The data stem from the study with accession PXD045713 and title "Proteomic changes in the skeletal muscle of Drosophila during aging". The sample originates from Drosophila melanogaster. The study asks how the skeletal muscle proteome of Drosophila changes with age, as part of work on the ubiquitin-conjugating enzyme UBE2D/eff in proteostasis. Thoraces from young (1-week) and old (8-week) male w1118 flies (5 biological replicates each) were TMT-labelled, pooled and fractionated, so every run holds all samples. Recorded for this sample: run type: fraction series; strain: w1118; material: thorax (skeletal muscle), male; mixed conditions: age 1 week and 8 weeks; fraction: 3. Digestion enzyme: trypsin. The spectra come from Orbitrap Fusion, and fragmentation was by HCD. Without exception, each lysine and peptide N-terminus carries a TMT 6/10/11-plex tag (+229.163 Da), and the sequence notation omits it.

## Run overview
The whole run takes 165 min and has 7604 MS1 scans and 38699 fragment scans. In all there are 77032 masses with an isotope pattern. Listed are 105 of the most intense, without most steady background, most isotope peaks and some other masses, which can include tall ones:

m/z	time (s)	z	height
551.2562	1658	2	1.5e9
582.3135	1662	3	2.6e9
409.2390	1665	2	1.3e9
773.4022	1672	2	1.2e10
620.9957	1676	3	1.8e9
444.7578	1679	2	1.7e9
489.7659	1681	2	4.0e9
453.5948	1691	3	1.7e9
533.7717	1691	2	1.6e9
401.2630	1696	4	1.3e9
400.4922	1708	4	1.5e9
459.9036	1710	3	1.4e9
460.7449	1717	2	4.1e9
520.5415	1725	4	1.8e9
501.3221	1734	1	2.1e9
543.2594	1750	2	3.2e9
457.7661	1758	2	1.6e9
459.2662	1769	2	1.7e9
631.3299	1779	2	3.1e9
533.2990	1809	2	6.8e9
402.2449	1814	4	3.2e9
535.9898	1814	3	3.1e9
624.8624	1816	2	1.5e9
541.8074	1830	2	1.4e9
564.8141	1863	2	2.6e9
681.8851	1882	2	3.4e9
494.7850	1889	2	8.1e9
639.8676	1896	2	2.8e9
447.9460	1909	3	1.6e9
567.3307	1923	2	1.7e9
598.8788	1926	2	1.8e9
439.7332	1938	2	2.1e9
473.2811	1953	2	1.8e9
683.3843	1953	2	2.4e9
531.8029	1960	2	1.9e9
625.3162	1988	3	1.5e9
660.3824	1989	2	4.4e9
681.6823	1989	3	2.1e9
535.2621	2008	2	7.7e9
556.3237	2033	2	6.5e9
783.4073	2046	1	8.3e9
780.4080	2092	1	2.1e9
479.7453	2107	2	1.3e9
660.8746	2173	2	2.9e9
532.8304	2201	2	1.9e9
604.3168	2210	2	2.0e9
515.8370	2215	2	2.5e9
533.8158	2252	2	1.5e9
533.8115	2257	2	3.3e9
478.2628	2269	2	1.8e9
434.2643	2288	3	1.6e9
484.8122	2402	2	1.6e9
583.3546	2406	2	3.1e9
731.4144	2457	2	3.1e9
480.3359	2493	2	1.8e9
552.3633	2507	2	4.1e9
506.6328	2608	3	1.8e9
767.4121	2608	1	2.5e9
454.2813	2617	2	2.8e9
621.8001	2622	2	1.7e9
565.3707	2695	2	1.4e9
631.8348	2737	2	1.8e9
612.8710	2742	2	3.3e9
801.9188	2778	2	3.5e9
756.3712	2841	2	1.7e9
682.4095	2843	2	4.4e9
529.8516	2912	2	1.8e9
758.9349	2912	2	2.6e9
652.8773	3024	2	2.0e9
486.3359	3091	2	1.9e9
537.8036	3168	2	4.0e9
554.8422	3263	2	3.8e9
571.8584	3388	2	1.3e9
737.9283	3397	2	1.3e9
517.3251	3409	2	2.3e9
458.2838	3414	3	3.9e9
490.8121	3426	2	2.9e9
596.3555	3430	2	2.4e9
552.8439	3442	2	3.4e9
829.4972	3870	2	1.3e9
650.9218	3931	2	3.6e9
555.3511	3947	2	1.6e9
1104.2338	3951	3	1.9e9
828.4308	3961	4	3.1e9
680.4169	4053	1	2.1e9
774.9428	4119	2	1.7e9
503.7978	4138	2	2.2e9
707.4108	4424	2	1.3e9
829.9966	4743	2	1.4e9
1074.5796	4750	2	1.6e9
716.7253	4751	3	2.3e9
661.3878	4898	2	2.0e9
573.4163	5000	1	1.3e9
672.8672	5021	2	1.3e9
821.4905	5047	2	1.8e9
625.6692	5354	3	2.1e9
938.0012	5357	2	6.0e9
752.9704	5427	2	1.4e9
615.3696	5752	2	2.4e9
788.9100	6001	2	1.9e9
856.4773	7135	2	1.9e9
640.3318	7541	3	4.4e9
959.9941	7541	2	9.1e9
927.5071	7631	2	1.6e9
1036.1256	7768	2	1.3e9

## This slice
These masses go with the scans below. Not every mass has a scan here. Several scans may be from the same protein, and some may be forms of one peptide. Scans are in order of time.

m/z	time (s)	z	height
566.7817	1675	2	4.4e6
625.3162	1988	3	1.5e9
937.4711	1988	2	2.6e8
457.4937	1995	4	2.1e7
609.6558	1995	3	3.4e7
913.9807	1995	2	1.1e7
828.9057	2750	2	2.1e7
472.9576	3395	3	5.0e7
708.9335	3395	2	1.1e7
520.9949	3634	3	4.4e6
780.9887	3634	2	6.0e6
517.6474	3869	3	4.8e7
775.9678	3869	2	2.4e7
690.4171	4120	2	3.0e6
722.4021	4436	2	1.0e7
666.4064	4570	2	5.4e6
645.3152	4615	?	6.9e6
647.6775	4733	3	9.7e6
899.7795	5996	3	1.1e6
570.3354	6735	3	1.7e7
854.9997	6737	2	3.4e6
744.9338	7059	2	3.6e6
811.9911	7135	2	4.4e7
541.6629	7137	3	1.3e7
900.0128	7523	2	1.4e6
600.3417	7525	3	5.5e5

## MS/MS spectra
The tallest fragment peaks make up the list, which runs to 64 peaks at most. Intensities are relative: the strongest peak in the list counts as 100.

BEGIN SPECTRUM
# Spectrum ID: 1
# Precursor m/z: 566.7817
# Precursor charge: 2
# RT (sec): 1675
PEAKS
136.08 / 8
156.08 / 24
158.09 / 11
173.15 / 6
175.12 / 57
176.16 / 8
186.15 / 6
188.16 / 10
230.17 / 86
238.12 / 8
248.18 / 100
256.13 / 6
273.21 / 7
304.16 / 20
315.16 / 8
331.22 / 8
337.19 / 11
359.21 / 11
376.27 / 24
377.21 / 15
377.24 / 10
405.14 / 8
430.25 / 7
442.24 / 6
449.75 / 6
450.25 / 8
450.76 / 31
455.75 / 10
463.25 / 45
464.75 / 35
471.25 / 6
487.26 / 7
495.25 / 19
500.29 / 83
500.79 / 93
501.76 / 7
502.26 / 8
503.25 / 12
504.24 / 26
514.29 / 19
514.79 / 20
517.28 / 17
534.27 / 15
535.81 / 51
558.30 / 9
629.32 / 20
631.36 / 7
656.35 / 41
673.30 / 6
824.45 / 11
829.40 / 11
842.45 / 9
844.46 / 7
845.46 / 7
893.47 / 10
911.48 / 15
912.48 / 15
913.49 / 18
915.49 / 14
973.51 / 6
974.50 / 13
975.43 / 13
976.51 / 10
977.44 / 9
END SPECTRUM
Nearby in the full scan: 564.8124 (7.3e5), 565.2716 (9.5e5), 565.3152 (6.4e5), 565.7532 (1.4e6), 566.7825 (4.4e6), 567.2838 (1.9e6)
Proposed peptides:
- FHDAEER (0.90)
Protein: LD29322p (Dmel\CG8507, Q9VH64)
Ions assigned: {"230.17": "whole tag", "175.12": "y1", "504.24": "y4", "304.16": "y2", "629.32": "b3", "158.09": "y1-NH3", "829.40": "b5", "377.24": "b1"}

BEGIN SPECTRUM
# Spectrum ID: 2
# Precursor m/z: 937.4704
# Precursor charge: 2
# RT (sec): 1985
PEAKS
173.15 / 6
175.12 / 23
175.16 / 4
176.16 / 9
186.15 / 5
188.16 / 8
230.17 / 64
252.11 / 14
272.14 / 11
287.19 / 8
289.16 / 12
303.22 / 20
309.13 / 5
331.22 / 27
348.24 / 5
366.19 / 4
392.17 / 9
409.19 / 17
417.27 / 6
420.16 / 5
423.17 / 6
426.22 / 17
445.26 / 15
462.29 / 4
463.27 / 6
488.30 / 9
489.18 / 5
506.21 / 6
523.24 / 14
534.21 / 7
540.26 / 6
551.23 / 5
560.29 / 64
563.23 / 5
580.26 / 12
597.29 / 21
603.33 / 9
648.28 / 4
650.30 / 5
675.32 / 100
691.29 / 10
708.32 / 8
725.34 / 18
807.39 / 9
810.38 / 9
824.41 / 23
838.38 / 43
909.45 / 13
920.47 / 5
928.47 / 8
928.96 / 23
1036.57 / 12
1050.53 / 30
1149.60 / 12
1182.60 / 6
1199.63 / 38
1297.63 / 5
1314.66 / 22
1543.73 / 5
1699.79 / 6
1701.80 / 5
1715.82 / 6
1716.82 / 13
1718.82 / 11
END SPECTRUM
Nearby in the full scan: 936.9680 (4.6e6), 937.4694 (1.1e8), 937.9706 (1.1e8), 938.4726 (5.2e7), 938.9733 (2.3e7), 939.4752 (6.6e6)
Proposed peptides:
- TNDDYVIVQGNHNR (0.99)
Protein: IP01061p (BEST:GH12586, Q9VSX2)
Ions assigned: {"675.32": "b4", "230.17": "whole tag", "560.29": "b3", "838.38": "b5", "1199.63": "y10", "1050.53": "b7", "331.22": "b1", "175.12": "y1", "928.96": "precursor-NH3++", "824.41": "y7", "1314.66": "y11", "597.29": "y5", "303.22": "a1", "725.34": "y6", "409.19": "y3-NH3", "426.22": "y3", "445.26": "b2", "523.24": "y4-NH3", "252.11": "NH internal", "1036.57": "y9", "580.26": "y5-NH3", "289.16": "y2", "1149.60": "b8", "272.14": "y2-NH3", "810.38": "a5", "807.39": "y7-NH3", "708.32": "y6-NH3", "928.47": "precursor-H2O++", "540.26": "y4", "1182.60": "y10-NH3", "417.27": "a2", "423.17": "GNHN internal", "1543.73": "y13", "920.47": "y8-NH3", "1297.63": "y11-NH3", "309.13": "GNH internal"}

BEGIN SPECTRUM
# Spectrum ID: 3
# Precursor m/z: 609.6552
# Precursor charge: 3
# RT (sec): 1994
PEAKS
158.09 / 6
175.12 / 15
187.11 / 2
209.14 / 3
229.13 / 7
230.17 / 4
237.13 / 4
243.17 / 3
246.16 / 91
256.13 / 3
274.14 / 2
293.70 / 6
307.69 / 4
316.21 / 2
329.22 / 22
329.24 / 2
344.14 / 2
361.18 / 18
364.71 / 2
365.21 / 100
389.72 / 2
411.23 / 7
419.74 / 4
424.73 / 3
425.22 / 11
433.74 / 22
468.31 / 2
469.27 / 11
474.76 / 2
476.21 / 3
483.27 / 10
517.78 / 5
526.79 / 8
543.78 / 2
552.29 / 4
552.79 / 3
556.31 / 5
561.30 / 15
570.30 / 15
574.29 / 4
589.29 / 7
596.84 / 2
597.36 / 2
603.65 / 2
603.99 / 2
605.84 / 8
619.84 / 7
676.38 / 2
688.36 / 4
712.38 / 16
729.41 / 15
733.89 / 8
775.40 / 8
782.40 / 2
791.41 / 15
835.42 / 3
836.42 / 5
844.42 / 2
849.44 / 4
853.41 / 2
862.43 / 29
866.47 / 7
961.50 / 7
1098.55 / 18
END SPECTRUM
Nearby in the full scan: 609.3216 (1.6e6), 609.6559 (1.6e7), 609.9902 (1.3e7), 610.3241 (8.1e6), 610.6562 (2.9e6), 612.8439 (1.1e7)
Proposed peptides:
- VREDHVSSVLDDAR (0.99)
Protein: V-type proton ATPase subunit E (Vha26, P54611)
Ions assigned: {"365.21": "b4++", "246.16": "y2", "862.43": "y8", "433.74": "b5++", "1098.55": "y10", "361.18": "y3", "712.38": "b4-NH3", "561.30": "b8-H2O++", "570.30": "b8++", "175.12": "y1", "729.41": "b4", "791.41": "b12++", "425.22": "b5-NH3++", "483.27": "b6++", "526.79": "b7++", "775.40": "y7", "733.89": "b11++", "619.84": "b9++", "589.29": "y5", "961.50": "y9", "866.47": "b5", "229.13": "y2-NH3", "158.09": "y1-NH3", "517.78": "b7-H2O++", "307.69": "b3++", "230.17": "whole tag", "688.36": "y6", "849.44": "b5-NH3", "237.13": "HV internal", "424.73": "b5-H2O++", "243.17": "b2++", "256.13": "VSS-H2O internal", "476.21": "y4", "209.14": "HV-CO internal", "603.99": "precursor-NH3+++", "676.38": "b10++", "187.11": "VS internal", "782.40": "b12-H2O++", "597.36": "b3-NH3", "844.42": "y8-H2O", "344.14": "LDD internal", "603.65": "precursor-H2O+++", "474.76": "b6-NH3++", "468.31": "b2-NH3", "329.24": "b1", "274.14": "VSS internal"}

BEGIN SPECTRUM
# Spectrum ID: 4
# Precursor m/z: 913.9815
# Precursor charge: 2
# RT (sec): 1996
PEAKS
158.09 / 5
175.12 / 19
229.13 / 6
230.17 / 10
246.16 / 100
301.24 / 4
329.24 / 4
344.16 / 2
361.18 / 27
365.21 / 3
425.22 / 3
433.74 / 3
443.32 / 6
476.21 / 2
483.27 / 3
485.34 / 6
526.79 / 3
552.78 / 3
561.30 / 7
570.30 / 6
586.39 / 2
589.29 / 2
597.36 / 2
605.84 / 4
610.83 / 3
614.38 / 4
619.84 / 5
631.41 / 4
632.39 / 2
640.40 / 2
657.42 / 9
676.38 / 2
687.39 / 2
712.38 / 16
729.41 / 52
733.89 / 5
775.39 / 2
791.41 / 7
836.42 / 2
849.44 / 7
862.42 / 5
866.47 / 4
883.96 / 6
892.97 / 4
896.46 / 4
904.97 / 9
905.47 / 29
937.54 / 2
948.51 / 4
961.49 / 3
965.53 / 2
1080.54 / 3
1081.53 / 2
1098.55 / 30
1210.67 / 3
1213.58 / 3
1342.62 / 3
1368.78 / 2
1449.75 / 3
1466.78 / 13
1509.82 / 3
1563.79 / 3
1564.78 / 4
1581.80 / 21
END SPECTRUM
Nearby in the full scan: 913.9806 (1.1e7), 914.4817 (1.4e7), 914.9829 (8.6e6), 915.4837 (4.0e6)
Same neutral mass as scan 3, at another charge and at about the same time. The peaks in common include that scan's y2, y3, y4, y5, y7, y8, y9 and y10.
Proposed peptides:
- VREDHVSSVLDDAR (0.99)
Protein: V-type proton ATPase subunit E (Vha26, P54611)
Ions assigned: {"246.16": "y2", "729.41": "b4", "1098.55": "y10", "905.47": "precursor-NH3++", "361.18": "y3", "1581.80": "b12", "175.12": "y1", "712.38": "b4-NH3", "1466.78": "b11", "230.17": "whole tag", "904.97": "precursor-H2O++", "791.41": "b12++", "561.30": "b8-H2O++", "849.44": "b5-NH3", "570.30": "b8++", "485.34": "b2", "229.13": "y2-NH3", "733.89": "b11++", "619.84": "b9++", "862.42": "y8", "158.09": "y1-NH3", "1564.78": "b12-NH3", "329.24": "b1", "614.38": "b3", "866.47": "b5", "301.24": "a1", "948.51": "b6-NH3", "610.83": "b9-H2O++", "1342.62": "y12", "1080.54": "y10-H2O", "1213.58": "y11", "1563.79": "b12-H2O", "1449.75": "b11-NH3", "961.49": "y9", "526.79": "b7++", "586.39": "a3", "775.39": "y7", "344.16": "y3-NH3", "937.54": "a6", "597.36": "b3-NH3", "1081.53": "y10-NH3", "476.21": "y4", "965.53": "b6", "676.38": "b10++", "589.29": "y5"}

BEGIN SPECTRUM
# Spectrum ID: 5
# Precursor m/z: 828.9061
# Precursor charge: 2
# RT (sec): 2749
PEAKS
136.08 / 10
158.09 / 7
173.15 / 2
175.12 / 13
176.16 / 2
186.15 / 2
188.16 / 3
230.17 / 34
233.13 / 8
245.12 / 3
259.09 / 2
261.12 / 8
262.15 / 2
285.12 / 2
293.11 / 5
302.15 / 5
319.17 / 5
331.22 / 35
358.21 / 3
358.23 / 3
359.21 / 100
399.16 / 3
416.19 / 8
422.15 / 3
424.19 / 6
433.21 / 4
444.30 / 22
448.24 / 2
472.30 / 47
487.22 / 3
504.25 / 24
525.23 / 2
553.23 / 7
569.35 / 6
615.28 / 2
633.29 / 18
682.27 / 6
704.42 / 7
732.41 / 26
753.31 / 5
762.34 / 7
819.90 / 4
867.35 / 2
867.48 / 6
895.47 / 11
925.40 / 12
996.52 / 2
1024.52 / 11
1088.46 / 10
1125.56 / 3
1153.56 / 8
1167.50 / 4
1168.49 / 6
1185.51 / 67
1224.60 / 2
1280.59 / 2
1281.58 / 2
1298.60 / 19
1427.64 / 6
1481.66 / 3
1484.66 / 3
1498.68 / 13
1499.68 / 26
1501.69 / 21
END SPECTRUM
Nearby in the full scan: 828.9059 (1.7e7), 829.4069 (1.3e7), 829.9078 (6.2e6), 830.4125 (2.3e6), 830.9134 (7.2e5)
Proposed peptides:
- ELPYYEEANGSR (0.99)
Protein: FI01423p (GstE3, A1ZB68)
Ions assigned: {"359.21": "b1", "1185.51": "y10", "472.30": "b2", "331.22": "a1", "230.17": "whole tag", "732.41": "b4", "504.25": "y5", "444.30": "a2", "1298.60": "y11", "633.29": "y6", "175.12": "y1", "925.40": "y8", "895.47": "b5", "1024.52": "b6", "1088.46": "y9", "136.08": "Y immonium", "416.19": "y4-NH3", "261.12": "PY internal", "233.13": "PY-CO internal", "1153.56": "b7", "704.42": "a4", "553.23": "PYYE internal", "762.34": "y7", "158.09": "y1-NH3", "424.19": "PYY internal", "682.27": "PYYEE internal", "867.48": "a5", "569.35": "b3", "1168.49": "y10-NH3", "319.17": "y3", "293.11": "YE internal", "753.31": "PYYEEA internal", "302.15": "y3-NH3", "433.21": "y4", "819.90": "precursor-H2O++", "1167.50": "y10-H2O", "422.15": "YEE internal", "245.12": "y2-NH3", "1125.56": "a7", "487.22": "y5-NH3", "262.15": "y2", "996.52": "a6", "1281.58": "y11-NH3", "1224.60": "b8", "1280.59": "y11-H2O", "259.09": "EE internal", "615.28": "y6-H2O"}

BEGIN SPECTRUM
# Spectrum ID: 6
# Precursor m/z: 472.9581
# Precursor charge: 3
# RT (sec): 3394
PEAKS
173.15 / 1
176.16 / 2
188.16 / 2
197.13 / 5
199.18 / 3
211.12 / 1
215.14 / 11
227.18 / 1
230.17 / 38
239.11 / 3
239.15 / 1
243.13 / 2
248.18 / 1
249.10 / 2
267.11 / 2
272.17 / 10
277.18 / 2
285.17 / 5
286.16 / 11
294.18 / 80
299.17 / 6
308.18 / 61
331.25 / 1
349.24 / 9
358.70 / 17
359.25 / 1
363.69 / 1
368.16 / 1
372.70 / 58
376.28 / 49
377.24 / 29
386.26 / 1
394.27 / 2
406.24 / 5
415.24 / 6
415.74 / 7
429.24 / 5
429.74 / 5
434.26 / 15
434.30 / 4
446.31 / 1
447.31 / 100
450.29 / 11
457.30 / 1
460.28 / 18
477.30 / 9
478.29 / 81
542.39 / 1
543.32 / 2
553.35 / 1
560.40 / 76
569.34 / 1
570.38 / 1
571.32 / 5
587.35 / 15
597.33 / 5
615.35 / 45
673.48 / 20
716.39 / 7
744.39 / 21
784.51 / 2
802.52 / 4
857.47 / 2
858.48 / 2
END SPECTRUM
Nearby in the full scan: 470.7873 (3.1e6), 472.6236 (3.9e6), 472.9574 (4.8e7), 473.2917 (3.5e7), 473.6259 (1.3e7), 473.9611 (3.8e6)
Proposed peptides:
- FTHEILAK (0.99)
Protein: IP06473p (Dmel\CG14130, Q9VTP1)
Ions assigned: {"447.31": "y2", "478.29": "b2", "560.40": "y3", "308.18": "b3++", "372.70": "b4++", "376.28": "y1", "615.35": "b3", "230.17": "whole tag", "377.24": "b1", "744.39": "b4", "673.48": "y4", "460.28": "b2-H2O", "587.35": "a3", "450.29": "a2", "215.14": "EI-CO internal", "349.24": "a1", "716.39": "a4", "299.17": "b3-H2O++", "429.74": "b5++ 13C", "429.24": "b5++", "597.33": "b3-H2O", "802.52": "y5", "199.18": "IL-CO internal", "239.11": "TH internal", "243.13": "EI internal", "267.11": "HE internal", "858.48": "b5 13C", "784.51": "y5-H2O", "857.47": "b5", "249.10": "HE-H2O internal", "211.12": "TH-CO internal", "359.25": "y1-NH3", "542.39": "y3-H2O", "368.16": "THE internal", "363.69": "b4-H2O++", "227.18": "IL internal"}

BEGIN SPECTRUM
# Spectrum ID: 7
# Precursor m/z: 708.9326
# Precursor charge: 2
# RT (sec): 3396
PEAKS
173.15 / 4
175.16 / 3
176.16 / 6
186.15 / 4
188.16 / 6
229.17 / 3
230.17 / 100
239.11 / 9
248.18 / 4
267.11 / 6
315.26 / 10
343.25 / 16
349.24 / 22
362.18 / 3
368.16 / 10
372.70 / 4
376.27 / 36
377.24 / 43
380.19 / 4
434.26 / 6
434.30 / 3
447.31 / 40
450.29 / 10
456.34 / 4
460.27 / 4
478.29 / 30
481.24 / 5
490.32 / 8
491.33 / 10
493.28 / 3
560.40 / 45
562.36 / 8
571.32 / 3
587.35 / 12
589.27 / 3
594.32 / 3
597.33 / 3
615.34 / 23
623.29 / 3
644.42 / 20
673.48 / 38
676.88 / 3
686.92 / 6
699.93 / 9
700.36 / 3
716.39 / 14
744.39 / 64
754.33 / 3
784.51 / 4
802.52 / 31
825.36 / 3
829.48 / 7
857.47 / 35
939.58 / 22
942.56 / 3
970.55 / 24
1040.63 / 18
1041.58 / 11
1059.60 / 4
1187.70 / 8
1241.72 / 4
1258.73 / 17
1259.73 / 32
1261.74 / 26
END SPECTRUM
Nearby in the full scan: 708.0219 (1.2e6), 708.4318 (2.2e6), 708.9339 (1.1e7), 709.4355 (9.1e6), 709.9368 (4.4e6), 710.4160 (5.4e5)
Same neutral mass as scan 6, at another charge and at about the same time. The peaks in common include scan 6's b4, b4++, b5, y1, y2, y3, y4 and y5.
Proposed peptides:
- FTHEILAK (0.99)
Protein: IP06473p (Dmel\CG14130, Q9VTP1)
Ions assigned: {"230.17": "whole tag", "744.39": "b4", "560.40": "y3", "377.24": "b1", "447.31": "y2", "673.48": "y4", "376.27": "y1", "857.47": "b5", "802.52": "y5", "478.29": "b2", "970.55": "b6", "615.34": "b3", "939.58": "y6", "349.24": "a1", "1040.63": "y7", "716.39": "a4", "587.35": "a3", "1041.58": "b7", "368.16": "THE internal", "450.29": "a2", "239.11": "TH internal", "699.93": "precursor-H2O++", "829.48": "a5", "267.11": "HE internal", "481.24": "THEI internal", "784.51": "y5-H2O", "460.27": "b2-H2O", "380.19": "HEI internal", "372.70": "b4++", "597.33": "b3-H2O", "942.56": "a6", "493.28": "HEIL internal", "362.18": "HEI-H2O internal"}

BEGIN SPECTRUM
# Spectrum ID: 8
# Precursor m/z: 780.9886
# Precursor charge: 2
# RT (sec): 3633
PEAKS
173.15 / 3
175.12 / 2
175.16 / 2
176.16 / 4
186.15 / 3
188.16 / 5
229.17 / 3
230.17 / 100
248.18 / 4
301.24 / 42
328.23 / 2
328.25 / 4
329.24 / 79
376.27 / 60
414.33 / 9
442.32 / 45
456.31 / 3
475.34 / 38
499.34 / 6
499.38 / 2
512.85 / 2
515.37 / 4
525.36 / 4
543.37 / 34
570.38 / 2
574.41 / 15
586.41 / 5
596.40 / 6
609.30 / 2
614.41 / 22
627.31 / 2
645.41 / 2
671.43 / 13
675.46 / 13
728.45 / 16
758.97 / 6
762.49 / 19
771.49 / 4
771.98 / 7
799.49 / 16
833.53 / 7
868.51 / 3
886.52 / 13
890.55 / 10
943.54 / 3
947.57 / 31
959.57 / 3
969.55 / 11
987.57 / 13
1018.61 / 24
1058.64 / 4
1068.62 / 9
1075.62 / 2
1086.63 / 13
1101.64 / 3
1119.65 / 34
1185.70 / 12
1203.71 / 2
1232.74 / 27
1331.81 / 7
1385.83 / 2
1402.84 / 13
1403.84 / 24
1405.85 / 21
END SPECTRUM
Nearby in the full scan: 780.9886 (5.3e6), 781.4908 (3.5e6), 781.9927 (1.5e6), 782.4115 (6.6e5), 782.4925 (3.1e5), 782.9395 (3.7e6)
Proposed peptides:
- VITAGGASTVVK (0.99)
Protein: Combgap, isoform L (cg, A8DYD1)
Ions assigned: {"230.17": "whole tag", "329.24": "b1", "376.27": "y1", "442.32": "b2", "301.24": "a1", "475.34": "y2", "543.37": "b3", "1119.65": "y10", "947.57": "y8", "1232.74": "y11", "1018.61": "y9", "614.41": "b4", "762.49": "y5", "799.49": "b7", "728.45": "b6", "574.41": "y3", "987.57": "b9", "886.52": "b8", "675.46": "y4", "671.43": "b5", "1086.63": "b10", "1185.70": "b11", "969.55": "b9-H2O", "890.55": "y7", "414.33": "a2", "1068.62": "b10-H2O", "771.98": "precursor-H2O++", "833.53": "y6", "596.40": "b4-H2O", "586.41": "a4", "771.49": "a7", "515.37": "a3", "525.36": "b3-H2O", "1058.64": "a10", "868.51": "b8-H2O", "1101.64": "y10-H2O", "959.57": "a9"}

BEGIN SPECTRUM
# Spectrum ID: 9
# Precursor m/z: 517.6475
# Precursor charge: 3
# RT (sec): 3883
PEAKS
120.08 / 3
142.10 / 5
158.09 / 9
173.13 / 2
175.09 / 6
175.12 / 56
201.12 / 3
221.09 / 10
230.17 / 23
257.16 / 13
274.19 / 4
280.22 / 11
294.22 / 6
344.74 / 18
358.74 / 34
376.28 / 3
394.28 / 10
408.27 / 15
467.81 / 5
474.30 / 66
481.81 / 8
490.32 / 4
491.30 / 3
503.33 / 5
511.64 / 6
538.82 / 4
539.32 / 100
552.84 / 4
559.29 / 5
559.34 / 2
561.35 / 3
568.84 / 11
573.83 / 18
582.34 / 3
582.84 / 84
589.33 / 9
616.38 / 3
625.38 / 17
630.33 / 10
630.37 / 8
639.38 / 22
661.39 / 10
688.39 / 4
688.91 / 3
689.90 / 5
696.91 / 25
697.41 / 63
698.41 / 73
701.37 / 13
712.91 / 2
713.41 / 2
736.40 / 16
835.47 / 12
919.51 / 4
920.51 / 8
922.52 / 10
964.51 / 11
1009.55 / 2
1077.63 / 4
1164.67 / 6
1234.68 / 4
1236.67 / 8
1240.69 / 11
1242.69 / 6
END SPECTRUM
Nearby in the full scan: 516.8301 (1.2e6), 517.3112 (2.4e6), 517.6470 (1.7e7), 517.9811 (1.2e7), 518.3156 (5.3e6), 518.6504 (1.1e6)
Proposed peptides:
- KEVFDSIVR (0.99)
Protein: Calcium-transporting ATPase sarcoplasmic/endoplasmic reticulum type (SERCA, P22700)
Ions assigned: {"539.32": "b5++", "582.84": "b6++", "474.30": "y4", "175.12": "y1", "358.74": "b2++", "230.17": "whole tag", "639.38": "b7++", "573.83": "b6-H2O++", "736.40": "y6", "408.27": "b3++", "257.16": "y2-NH3", "835.47": "y7", "964.51": "y8", "589.33": "y5", "158.09": "y1-NH3", "481.81": "b4++", "630.37": "b7-H2O++", "294.22": "b1++", "511.64": "precursor-H2O+++", "1164.67": "b6", "1077.63": "b5", "274.19": "y2", "120.08": "F immonium", "688.91": "b8++", "201.12": "SI internal", "173.13": "SI-CO internal"}

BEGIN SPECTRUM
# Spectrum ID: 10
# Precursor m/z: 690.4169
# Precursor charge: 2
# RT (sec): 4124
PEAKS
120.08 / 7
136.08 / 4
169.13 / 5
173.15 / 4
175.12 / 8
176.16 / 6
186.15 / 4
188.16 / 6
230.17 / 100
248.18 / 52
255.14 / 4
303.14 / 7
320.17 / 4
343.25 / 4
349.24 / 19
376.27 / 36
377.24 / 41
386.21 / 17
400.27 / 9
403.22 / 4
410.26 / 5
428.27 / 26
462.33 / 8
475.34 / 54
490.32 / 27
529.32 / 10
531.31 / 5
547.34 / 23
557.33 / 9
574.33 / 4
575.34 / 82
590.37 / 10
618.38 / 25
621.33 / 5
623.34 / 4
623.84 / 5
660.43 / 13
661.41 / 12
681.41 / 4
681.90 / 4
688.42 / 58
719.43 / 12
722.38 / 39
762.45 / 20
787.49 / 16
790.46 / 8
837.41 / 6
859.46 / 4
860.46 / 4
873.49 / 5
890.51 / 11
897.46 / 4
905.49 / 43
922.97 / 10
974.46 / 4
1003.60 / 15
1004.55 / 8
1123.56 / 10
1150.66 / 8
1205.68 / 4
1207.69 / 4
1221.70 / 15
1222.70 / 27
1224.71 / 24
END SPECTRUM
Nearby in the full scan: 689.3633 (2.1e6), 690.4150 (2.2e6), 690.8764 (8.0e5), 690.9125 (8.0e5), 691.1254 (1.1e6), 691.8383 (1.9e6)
Proposed peptides:
- FLQTADVK (0.99)
Protein: Multiplexin, isoform R (Mp, M9ND55)
Ions assigned: {"230.17": "whole tag", "475.34": "y2", "905.49": "b6", "377.24": "b1", "376.27": "y1", "490.32": "b2", "618.38": "b3", "762.45": "y5", "349.24": "a1", "1003.60": "y7", "719.43": "b4", "661.41": "y4", "890.51": "y6", "590.37": "y3", "1004.55": "b7", "790.46": "b5", "462.33": "a2", "120.08": "F immonium", "873.49": "y6-NH3", "681.41": "precursor-H2O++", "681.90": "precursor-NH3++"}

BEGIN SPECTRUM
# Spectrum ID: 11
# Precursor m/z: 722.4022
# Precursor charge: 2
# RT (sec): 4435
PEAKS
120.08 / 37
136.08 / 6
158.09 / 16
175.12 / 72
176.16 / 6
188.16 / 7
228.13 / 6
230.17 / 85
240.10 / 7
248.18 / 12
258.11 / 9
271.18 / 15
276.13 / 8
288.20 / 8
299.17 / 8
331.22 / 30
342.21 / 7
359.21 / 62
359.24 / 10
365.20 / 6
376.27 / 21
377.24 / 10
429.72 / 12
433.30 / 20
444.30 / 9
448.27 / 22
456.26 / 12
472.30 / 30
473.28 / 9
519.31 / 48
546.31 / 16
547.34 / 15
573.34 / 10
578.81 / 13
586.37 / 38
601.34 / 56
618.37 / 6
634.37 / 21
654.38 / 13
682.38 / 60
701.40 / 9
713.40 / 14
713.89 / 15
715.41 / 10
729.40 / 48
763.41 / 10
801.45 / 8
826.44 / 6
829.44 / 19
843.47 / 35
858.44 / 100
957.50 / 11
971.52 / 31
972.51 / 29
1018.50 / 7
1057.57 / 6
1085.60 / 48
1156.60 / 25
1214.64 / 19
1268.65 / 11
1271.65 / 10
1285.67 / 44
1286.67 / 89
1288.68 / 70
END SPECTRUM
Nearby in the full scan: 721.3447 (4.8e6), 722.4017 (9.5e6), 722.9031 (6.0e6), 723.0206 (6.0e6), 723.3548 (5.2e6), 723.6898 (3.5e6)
Proposed peptides:
- ELEQELNALR (0.99)
Protein: CTTNBP2 N-terminal-like protein (Naus, Q8SX68)
Ions assigned: {"858.44": "b5", "230.17": "whole tag", "175.12": "y1", "359.21": "b1", "601.34": "b3", "729.40": "b4", "1085.60": "y9", "586.37": "y5", "843.47": "y7", "971.52": "b6", "472.30": "b2", "331.22": "a1", "972.51": "y8", "1156.60": "b8", "158.09": "y1-NH3", "713.89": "precursor-NH3++", "271.18": "y2-NH3", "713.40": "precursor-H2O++", "456.26": "y4-NH3", "715.41": "y6", "573.34": "a3", "359.24": "y3", "444.30": "a2", "701.40": "a4", "473.28": "y4", "258.11": "EQ internal", "288.20": "y2", "299.17": "LNA internal", "342.21": "y3-NH3", "240.10": "EQ-H2O internal", "228.13": "LN internal", "826.44": "y7-NH3"}
Probably mixed in: FAAYFQQGDM[Oxidation]ESNGK [z=3] - y1 376.27, y2 433.30, b2 448.27, b3 519.31, y3 547.34, y4 634.37, b4 682.38, y5 763.41, b5 829.44, b6 957.50

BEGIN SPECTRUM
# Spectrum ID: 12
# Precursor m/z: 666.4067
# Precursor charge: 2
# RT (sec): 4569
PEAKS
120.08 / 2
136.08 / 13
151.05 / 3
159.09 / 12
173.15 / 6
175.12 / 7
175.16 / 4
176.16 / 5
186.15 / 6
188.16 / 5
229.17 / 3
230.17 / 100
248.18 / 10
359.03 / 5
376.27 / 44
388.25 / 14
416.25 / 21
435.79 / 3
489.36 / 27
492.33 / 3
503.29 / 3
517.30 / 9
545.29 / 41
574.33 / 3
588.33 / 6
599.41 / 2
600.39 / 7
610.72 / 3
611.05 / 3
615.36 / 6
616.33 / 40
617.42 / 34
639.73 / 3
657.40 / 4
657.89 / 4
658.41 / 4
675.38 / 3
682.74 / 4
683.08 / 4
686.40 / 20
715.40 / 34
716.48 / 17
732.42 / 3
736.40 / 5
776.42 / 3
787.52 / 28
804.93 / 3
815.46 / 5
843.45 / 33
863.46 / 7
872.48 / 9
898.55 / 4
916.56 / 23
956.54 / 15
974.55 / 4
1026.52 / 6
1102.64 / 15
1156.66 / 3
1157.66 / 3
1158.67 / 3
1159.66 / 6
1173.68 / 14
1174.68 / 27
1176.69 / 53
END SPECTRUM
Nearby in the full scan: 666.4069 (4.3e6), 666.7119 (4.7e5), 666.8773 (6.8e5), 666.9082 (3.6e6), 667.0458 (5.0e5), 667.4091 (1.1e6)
Proposed peptides:
- WEAVQLK (0.99)
Protein: carboxylesterase (alpha-Est2, Q961N0)
Ions assigned: {"230.17": "whole tag", "376.27": "y1", "545.29": "b2", "616.33": "b3", "617.42": "y3", "715.40": "b4", "843.45": "b5", "787.52": "y5", "489.36": "y2", "916.56": "y6", "416.25": "b1", "716.48": "y4", "956.54": "b6", "388.25": "a1", "159.09": "W immonium", "517.30": "a2", "600.39": "y3-NH3", "588.33": "a3", "815.46": "a5", "657.89": "precursor-NH3++", "657.40": "precursor-H2O++", "898.55": "y6-H2O", "599.41": "y3-H2O"}
Probably mixed in: TVAGGAWVYSTTAAASVR [z=3] - y1 175.12, y5 503.29, y6 574.33, b5 615.36, y7 675.38, b6 686.40, y8 776.42, y9 863.46, b7 872.48, y10 1026.52

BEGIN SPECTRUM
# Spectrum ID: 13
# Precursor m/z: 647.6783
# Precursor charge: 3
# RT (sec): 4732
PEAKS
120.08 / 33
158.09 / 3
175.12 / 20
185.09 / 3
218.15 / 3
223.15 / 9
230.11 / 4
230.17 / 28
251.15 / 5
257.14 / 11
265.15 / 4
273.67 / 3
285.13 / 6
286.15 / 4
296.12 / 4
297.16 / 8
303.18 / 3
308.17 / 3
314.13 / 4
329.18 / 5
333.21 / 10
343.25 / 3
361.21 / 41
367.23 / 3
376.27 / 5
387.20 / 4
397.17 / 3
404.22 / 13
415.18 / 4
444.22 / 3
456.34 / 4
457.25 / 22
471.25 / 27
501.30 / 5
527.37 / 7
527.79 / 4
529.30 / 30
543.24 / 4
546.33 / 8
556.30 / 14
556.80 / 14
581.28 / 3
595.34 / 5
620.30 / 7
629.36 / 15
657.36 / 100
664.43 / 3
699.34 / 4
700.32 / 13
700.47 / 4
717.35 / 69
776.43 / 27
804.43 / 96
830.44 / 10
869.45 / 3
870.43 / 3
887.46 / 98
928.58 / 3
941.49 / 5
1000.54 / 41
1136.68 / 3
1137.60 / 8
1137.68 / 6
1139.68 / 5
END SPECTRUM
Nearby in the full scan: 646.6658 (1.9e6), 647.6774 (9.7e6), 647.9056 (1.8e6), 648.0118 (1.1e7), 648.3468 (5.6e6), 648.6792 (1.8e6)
Proposed peptides:
- MPAQFHIGLPSETQR (0.99)
Protein: GH08677p (nmd, Q9VL02)
Ions assigned: {"657.36": "b4", "887.46": "y8", "804.43": "b5", "717.35": "y6", "361.21": "b1", "1000.54": "y9", "120.08": "F immonium", "529.30": "b3", "230.17": "whole tag", "776.43": "a5", "471.25": "b6++", "175.12": "y1", "629.36": "a4", "556.80": "b8++ 13C", "556.30": "b8++", "404.22": "y3", "700.32": "y6-NH3", "257.14": "FH-CO internal", "830.44": "y7", "333.21": "a1", "223.15": "HI-CO internal", "297.16": "PAQ internal", "1137.60": "y10", "620.30": "y5", "285.13": "FH internal", "251.15": "HI internal", "501.30": "a3", "941.49": "b6", "296.12": "PSE-H2O internal", "314.13": "PSE internal", "387.20": "y3-NH3", "543.24": "PSETQ internal", "527.79": "b7++", "286.15": "y2-NH3", "699.34": "y6-H2O", "415.18": "PSET internal", "230.11": "TQ internal", "869.45": "y8-H2O", "303.18": "y2", "870.43": "y8-NH3", "185.09": "PS internal", "158.09": "y1-NH3", "444.22": "PAQF internal", "308.17": "HIG internal", "581.28": "PAQFH internal"}

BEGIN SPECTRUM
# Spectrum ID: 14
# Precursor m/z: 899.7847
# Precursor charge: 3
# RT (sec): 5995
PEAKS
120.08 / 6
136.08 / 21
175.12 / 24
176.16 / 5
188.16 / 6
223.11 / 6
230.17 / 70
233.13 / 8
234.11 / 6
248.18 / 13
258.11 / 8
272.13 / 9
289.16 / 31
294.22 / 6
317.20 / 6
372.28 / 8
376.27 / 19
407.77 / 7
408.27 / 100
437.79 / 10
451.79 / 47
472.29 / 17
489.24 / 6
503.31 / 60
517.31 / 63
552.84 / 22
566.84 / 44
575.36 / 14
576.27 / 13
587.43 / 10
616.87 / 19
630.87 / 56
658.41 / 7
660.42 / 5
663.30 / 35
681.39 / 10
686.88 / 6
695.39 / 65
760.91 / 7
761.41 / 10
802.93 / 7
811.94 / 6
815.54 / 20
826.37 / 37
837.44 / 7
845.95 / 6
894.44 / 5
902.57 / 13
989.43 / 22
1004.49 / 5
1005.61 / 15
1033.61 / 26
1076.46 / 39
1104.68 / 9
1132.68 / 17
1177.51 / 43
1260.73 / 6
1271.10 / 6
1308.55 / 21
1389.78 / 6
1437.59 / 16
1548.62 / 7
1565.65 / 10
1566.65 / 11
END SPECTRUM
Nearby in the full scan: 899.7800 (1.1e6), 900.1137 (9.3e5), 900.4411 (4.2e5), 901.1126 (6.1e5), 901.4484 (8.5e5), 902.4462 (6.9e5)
Proposed peptides:
- KLDSMVQEMTSYYSSAENR (0.90)
Protein: Tudor and KH domain-containing protein homolog (papi, Q9VQ91)
Ions assigned: {"408.27": "b3++", "230.17": "whole tag", "695.39": "b8++", "517.31": "b5++", "630.87": "b7++", "451.79": "b4++", "566.84": "b6++", "1177.51": "y10", "1076.46": "y9", "826.37": "y7", "663.30": "y6", "289.16": "y2", "1033.61": "b5", "175.12": "y1", "989.43": "y8", "1308.55": "y11", "136.08": "Y immonium", "815.54": "b3", "1132.68": "b6", "1437.59": "y12", "1005.61": "a5", "902.57": "b4", "576.27": "y5", "1566.65": "y13 13C", "1565.65": "y13", "587.43": "b1", "761.41": "b9++ 13C", "1104.68": "a6", "272.13": "y2-NH3", "258.11": "QE internal", "1548.62": "y13-NH3", "760.91": "b9++", "294.22": "b1++", "489.24": "y4", "1389.78": "b8", "686.88": "b8-NH3++", "845.95": "b11-H2O++", "1260.73": "b7"}

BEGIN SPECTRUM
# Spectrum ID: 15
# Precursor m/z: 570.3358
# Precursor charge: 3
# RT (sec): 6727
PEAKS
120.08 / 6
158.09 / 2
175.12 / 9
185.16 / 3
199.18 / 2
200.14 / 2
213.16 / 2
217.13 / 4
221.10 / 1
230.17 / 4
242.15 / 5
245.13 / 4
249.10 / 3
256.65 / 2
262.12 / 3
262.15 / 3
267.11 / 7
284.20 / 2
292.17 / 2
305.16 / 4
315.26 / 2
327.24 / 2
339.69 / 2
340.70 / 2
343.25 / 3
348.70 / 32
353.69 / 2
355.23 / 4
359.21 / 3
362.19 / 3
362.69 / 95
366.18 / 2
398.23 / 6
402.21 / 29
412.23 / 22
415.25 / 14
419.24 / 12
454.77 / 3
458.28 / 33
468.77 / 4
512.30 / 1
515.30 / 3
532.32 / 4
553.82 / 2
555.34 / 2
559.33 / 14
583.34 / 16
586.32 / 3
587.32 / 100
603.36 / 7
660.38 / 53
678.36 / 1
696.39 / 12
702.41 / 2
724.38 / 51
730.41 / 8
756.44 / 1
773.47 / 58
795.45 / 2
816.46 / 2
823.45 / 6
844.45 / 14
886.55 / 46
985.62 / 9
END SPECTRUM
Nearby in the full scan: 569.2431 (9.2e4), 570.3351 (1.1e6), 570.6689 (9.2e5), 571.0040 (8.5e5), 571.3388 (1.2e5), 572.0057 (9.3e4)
Proposed peptides:
- IDEHVILGALPFR (0.99)
Protein: Phosphatidylglycerophosphatase and protein-tyrosine phosphatase 1 (PTPMT1, Q86BN8)
Ions assigned: {"587.32": "b3", "362.69": "b4++", "773.47": "y7", "660.38": "y6", "724.38": "b4", "886.55": "y8", "458.28": "b2", "402.21": "y3-NH3", "412.23": "b5++", "559.33": "a3", "696.39": "a4", "419.24": "y3", "985.62": "y9", "175.12": "y1", "603.36": "y5", "267.11": "EH internal", "120.08": "F immonium", "823.45": "b5", "242.15": "LGA internal", "532.32": "y4", "245.13": "PF internal", "217.13": "PF-CO internal", "305.16": "y2-NH3", "468.77": "b6++", "355.23": "ILGA internal", "230.17": "whole tag", "185.16": "VI-CO internal", "249.10": "EH-H2O internal", "343.25": "b1", "515.30": "y4-NH3", "366.18": "EHV internal", "353.69": "b4-H2O++", "553.82": "b8++", "795.45": "a5", "315.26": "a1", "284.20": "ILG internal", "158.09": "y1-NH3", "213.16": "VI internal", "756.44": "y7-NH3"}

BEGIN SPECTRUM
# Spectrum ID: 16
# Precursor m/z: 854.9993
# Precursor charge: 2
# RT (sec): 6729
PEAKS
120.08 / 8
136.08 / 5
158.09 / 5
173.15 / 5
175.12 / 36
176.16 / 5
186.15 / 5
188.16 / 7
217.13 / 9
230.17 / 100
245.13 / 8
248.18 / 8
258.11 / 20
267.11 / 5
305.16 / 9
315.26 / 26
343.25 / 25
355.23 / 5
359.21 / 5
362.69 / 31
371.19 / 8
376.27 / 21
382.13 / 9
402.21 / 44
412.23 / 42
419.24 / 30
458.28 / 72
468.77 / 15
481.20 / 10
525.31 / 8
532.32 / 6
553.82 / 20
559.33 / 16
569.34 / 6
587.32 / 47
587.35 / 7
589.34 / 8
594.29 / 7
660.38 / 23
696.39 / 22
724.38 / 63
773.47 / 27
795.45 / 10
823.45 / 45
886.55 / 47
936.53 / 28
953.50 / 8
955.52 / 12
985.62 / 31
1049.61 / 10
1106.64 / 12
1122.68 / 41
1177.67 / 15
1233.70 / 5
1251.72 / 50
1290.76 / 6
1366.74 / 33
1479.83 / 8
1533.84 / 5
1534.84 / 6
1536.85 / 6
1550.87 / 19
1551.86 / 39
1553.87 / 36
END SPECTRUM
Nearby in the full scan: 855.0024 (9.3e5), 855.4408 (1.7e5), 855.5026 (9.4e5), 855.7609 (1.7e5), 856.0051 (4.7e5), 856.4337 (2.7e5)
The same neutral mass as scan 15, at another charge and at about the same time. Recurring here: that scan's b8++, y1, y3, y4, y6, y7, y8 and y9.
Proposed peptides:
- IDEHVILGALPFR (0.99)
Protein: Phosphatidylglycerophosphatase and protein-tyrosine phosphatase 1 (PTPMT1, Q86BN8)
Ions assigned: {"230.17": "whole tag", "458.28": "b2", "724.38": "b4", "1251.72": "y11", "587.32": "b3", "886.55": "y8", "823.45": "b5", "402.21": "y3-NH3", "1122.68": "y10", "175.12": "y1", "1366.74": "y12", "985.62": "y9", "419.24": "y3", "936.53": "b6", "773.47": "y7", "315.26": "a1", "343.25": "b1", "660.38": "y6", "696.39": "a4", "553.82": "b8++", "559.33": "a3", "468.77": "b6++", "1177.67": "b9", "1106.64": "b8", "795.45": "a5", "1049.61": "b7", "481.20": "DEHV internal", "217.13": "PF-CO internal", "382.13": "DEH internal", "305.16": "y2-NH3", "245.13": "PF internal", "120.08": "F immonium", "589.34": "b9++", "525.31": "b7++", "1290.76": "b10", "532.32": "y4", "1233.70": "y11-H2O", "158.09": "y1-NH3", "355.23": "ILGA internal", "267.11": "EH internal"}

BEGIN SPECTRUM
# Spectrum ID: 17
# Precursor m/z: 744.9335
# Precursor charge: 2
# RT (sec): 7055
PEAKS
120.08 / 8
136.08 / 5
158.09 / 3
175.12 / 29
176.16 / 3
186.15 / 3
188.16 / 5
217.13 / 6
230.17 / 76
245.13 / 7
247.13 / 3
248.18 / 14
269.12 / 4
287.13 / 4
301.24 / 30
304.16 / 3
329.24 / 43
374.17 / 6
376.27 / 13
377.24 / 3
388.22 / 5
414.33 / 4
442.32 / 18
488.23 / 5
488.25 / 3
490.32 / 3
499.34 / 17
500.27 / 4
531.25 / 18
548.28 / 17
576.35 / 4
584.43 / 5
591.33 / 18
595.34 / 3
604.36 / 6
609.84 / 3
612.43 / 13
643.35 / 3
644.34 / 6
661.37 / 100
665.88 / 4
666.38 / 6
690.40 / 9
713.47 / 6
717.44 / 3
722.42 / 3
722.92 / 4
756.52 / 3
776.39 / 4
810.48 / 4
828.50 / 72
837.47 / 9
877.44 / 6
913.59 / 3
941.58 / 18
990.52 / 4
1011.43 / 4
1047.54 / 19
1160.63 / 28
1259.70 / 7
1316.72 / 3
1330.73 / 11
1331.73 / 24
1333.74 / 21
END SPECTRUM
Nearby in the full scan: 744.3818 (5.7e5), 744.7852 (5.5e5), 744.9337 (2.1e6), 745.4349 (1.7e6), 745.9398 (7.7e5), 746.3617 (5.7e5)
Proposed peptides:
- VLGLTDLPFER (0.99)
Protein: protein-tyrosine-phosphatase (Ptp4E, Q24495)
Ions assigned: {"661.37": "y5", "230.17": "whole tag", "828.50": "b6", "329.24": "b1", "301.24": "a1", "175.12": "y1", "1160.63": "y10", "1047.54": "y9", "442.32": "b2", "531.25": "y4-NH3", "941.58": "b7", "499.34": "b3", "548.28": "y4", "612.43": "b4", "120.08": "F immonium", "245.13": "PF internal", "644.34": "y5-NH3", "374.17": "PFE internal", "877.44": "y7", "217.13": "PF-CO internal", "713.47": "b5", "584.43": "a4", "776.39": "y6", "810.48": "b6-H2O", "414.33": "a2", "990.52": "y8", "287.13": "y2-NH3", "643.35": "y5-H2O", "913.59": "a7", "304.16": "y2", "158.09": "y1-NH3"}

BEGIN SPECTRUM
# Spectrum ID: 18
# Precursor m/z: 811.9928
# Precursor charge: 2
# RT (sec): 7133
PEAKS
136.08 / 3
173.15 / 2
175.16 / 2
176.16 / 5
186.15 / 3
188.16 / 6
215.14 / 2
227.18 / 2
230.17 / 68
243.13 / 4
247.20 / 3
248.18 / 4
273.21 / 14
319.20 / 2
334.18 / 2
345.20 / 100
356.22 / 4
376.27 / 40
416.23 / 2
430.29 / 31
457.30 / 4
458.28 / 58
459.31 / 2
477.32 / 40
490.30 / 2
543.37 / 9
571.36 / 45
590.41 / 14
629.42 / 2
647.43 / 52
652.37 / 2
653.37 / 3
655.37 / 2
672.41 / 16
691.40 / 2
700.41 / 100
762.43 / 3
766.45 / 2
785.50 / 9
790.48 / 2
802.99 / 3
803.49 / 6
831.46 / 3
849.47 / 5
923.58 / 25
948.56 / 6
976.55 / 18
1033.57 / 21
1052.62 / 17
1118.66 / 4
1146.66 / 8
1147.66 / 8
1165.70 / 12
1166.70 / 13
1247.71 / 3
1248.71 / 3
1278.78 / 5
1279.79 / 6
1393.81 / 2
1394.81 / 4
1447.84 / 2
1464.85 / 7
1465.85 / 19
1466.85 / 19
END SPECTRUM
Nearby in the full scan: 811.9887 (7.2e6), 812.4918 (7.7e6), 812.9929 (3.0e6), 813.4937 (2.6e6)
Proposed peptides:
- DILELYGLTK (0.99)
Protein: Tetratricopeptide repeat protein 19 homolog, mitochondrial (Ttc19, Q8SYD0)
Ions assigned: {"700.41": "b4", "345.20": "b1", "230.17": "whole tag", "458.28": "b2", "647.43": "y4", "571.36": "b3", "376.27": "y1", "477.32": "y2", "430.29": "a2", "923.58": "y6", "1033.57": "b7", "976.55": "b6", "1052.62": "y7", "672.41": "a4", "590.41": "y3", "1166.70": "y8 13C", "1165.70": "y8", "543.37": "a3", "1147.66": "b8 13C", "1146.66": "b8", "948.56": "a6", "803.49": "precursor-H2O++ 13C", "1279.79": "y9 13C", "1278.78": "y9", "243.13": "LE internal", "356.22": "ILE internal", "1118.66": "a8", "1248.71": "b9 13C", "802.99": "precursor-H2O++", "136.08": "Y immonium", "1247.71": "b9", "334.18": "LYG internal", "227.18": "IL internal", "215.14": "LT internal", "629.42": "y4-H2O", "459.31": "y2-H2O"}

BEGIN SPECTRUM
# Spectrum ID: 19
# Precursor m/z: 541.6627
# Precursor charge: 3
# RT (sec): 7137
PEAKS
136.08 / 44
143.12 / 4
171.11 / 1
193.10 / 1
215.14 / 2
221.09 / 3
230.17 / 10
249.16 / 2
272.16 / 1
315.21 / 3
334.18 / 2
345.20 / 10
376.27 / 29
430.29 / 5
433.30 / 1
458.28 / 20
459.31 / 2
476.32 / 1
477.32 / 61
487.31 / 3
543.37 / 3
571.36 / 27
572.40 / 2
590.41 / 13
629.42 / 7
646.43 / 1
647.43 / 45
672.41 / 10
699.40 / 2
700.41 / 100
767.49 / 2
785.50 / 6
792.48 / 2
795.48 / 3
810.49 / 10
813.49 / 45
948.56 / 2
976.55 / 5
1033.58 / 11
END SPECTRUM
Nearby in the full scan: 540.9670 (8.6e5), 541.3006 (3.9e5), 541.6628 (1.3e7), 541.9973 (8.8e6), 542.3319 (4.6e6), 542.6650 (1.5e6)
Same neutral mass as scan 18, at another charge and at about the same time. The peaks in common include scan 18's b3, b4, b6, b7, y1, y2, y3 and y4.
Proposed peptides:
- DILELYGLTK (0.99)
Protein: Tetratricopeptide repeat protein 19 homolog, mitochondrial (Ttc19, Q8SYD0)
Ions assigned: {"700.41": "b4", "477.32": "y2", "647.43": "y4", "813.49": "b5", "136.08": "Y immonium", "376.27": "y1", "571.36": "b3", "458.28": "b2", "590.41": "y3", "1033.58": "b7", "672.41": "a4", "345.20": "b1", "230.17": "whole tag", "810.49": "y5", "629.42": "y4-H2O", "785.50": "a5", "430.29": "a2", "976.55": "b6", "143.12": "GL-CO internal", "315.21": "y4-H2O++", "221.09": "YG internal", "543.37": "a3", "795.48": "b5-H2O", "459.31": "y2-H2O", "792.48": "y5-H2O", "215.14": "LT internal", "948.56": "a6", "572.40": "y3-H2O", "334.18": "LYG internal", "272.16": "GLT internal", "171.11": "GL internal", "193.10": "YG-CO internal"}

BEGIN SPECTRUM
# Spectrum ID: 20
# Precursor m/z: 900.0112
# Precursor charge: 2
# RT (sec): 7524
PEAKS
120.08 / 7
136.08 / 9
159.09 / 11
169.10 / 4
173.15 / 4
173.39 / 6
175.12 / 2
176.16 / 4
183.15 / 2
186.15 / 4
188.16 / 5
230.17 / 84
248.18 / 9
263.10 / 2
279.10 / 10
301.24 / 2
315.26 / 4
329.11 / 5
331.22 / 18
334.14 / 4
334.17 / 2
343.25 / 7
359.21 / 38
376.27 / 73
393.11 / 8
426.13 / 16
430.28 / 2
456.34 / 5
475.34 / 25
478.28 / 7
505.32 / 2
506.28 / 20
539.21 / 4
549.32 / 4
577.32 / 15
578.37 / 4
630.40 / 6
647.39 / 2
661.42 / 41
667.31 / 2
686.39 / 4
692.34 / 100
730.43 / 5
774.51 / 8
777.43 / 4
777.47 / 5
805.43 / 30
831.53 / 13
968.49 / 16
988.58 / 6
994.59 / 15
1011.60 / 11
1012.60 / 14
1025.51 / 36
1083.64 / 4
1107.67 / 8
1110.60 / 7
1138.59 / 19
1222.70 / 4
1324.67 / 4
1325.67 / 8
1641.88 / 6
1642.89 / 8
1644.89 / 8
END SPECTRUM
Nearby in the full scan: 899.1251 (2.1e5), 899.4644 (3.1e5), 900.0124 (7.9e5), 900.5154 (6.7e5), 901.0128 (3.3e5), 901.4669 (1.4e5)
Proposed peptides:
- EFADIYGIWVK (0.99)
Protein: GH10162p (Sou, Q9W2N5)
Ions assigned: {"692.34": "b4", "230.17": "whole tag", "376.27": "y1", "661.42": "y3", "359.21": "b1", "1025.51": "b7", "805.43": "b5", "475.34": "y2", "506.28": "b2", "1138.59": "b8", "331.22": "a1", "968.49": "b6", "994.59": "y6", "577.32": "b3", "831.53": "y5", "159.09": "W immonium", "136.08": "Y immonium", "774.51": "y4", "1107.67": "y7", "478.28": "a2", "120.08": "F immonium", "1110.60": "a8", "777.43": "a5", "1324.67": "b9", "334.14": "FAD internal", "549.32": "a3", "1222.70": "y8", "334.17": "IYG internal"}

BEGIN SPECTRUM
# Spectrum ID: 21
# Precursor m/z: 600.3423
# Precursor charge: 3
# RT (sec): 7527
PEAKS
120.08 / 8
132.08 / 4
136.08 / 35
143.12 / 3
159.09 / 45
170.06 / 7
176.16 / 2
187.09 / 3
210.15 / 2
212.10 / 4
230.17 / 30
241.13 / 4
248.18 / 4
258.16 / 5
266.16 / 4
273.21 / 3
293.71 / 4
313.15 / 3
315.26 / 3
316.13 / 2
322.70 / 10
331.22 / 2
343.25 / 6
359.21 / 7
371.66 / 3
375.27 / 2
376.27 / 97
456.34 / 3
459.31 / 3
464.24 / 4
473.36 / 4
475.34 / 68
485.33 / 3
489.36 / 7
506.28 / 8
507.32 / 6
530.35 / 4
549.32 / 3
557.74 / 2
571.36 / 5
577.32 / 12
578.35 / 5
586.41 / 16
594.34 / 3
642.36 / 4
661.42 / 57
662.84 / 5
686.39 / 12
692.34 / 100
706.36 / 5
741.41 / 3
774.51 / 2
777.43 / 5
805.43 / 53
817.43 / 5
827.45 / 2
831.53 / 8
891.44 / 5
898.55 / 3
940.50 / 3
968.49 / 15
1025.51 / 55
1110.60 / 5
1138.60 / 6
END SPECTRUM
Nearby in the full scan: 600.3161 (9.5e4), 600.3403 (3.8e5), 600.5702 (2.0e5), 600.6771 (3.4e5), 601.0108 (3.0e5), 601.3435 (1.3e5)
The same neutral mass as scan 20, in a different charge state and at about the same time. Shared peaks include scan 20's b6, b7, b8, y1, y2, y3, y4 and y5.
Proposed peptides:
- EFADIYGIWVK (0.99)
Protein: GH10162p (Sou, Q9W2N5)
Ions assigned: {"692.34": "b4", "376.27": "y1", "475.34": "y2", "661.42": "y3", "1025.51": "b7", "805.43": "b5", "159.09": "W immonium", "136.08": "Y immonium", "230.17": "whole tag", "968.49": "b6", "577.32": "b3", "322.70": "y3-NH3++", "831.53": "y5", "120.08": "F immonium", "506.28": "b2", "359.21": "b1", "1138.60": "b8", "1110.60": "a8", "777.43": "a5", "549.32": "a3", "940.50": "a6", "594.34": "precursor-H2O+++", "331.22": "y3++", "774.51": "y4"}

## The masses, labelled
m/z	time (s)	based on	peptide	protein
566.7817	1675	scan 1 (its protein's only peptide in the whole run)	FHDAEER	LD29322p (Q9VH64) (rests on one peptide)
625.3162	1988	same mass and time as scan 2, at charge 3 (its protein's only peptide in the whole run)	TNDDYVIVQGNHNR	IP01061p (Q9VSX2) (rests on one peptide)
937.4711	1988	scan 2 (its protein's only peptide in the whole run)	TNDDYVIVQGNHNR	IP01061p (Q9VSX2) (rests on one peptide)
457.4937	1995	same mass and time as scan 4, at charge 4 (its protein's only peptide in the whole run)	VREDHVSSVLDDAR	Vha26 (rests on one peptide)
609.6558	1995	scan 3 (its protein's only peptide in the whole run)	VREDHVSSVLDDAR	Vha26 (rests on one peptide)
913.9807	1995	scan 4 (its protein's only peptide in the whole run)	VREDHVSSVLDDAR	Vha26 (rests on one peptide)
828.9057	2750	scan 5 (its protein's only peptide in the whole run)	ELPYYEEANGSR	GstE3 (rests on one peptide)
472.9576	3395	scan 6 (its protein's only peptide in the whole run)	FTHEILAK	IP06473p (Q9VTP1) (rests on one peptide)
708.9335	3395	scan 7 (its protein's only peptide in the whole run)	FTHEILAK	IP06473p (Q9VTP1) (rests on one peptide)
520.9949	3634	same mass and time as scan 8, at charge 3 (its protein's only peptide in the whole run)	VITAGGASTVVK	Combgap, isoform L (A8DYD1) (rests on one peptide)
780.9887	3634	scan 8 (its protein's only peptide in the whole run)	VITAGGASTVVK	Combgap, isoform L (A8DYD1) (rests on one peptide)
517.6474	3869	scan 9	KEVFDSIVR	SERCA
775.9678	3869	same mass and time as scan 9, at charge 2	KEVFDSIVR	SERCA
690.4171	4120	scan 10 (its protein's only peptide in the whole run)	FLQTADVK	Multiplexin, isoform R (M9ND55) (rests on one peptide)
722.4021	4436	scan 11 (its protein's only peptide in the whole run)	ELEQELNALR	Naus (rests on one peptide)
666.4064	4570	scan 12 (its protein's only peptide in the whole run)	WEAVQLK	alpha-Est2 (rests on one peptide)
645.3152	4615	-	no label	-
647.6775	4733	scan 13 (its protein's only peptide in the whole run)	MPAQFHIGLPSETQR	nmd (rests on one peptide)
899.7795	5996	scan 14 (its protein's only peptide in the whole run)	KLDSMVQEMTSYYSSAENR	papi (rests on one peptide)
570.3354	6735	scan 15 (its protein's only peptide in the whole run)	IDEHVILGALPFR	PTPMT1 (rests on one peptide)
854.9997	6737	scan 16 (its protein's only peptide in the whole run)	IDEHVILGALPFR	PTPMT1 (rests on one peptide)
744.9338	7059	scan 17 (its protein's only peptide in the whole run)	VLGLTDLPFER	Ptp4E (rests on one peptide)
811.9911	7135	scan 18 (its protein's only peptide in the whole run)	DILELYGLTK	Ttc19 (rests on one peptide)
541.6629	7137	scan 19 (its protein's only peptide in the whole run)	DILELYGLTK	Ttc19 (rests on one peptide)
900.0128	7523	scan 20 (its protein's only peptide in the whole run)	EFADIYGIWVK	Sou (rests on one peptide)
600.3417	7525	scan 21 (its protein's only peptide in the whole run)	EFADIYGIWVK	Sou (rests on one peptide)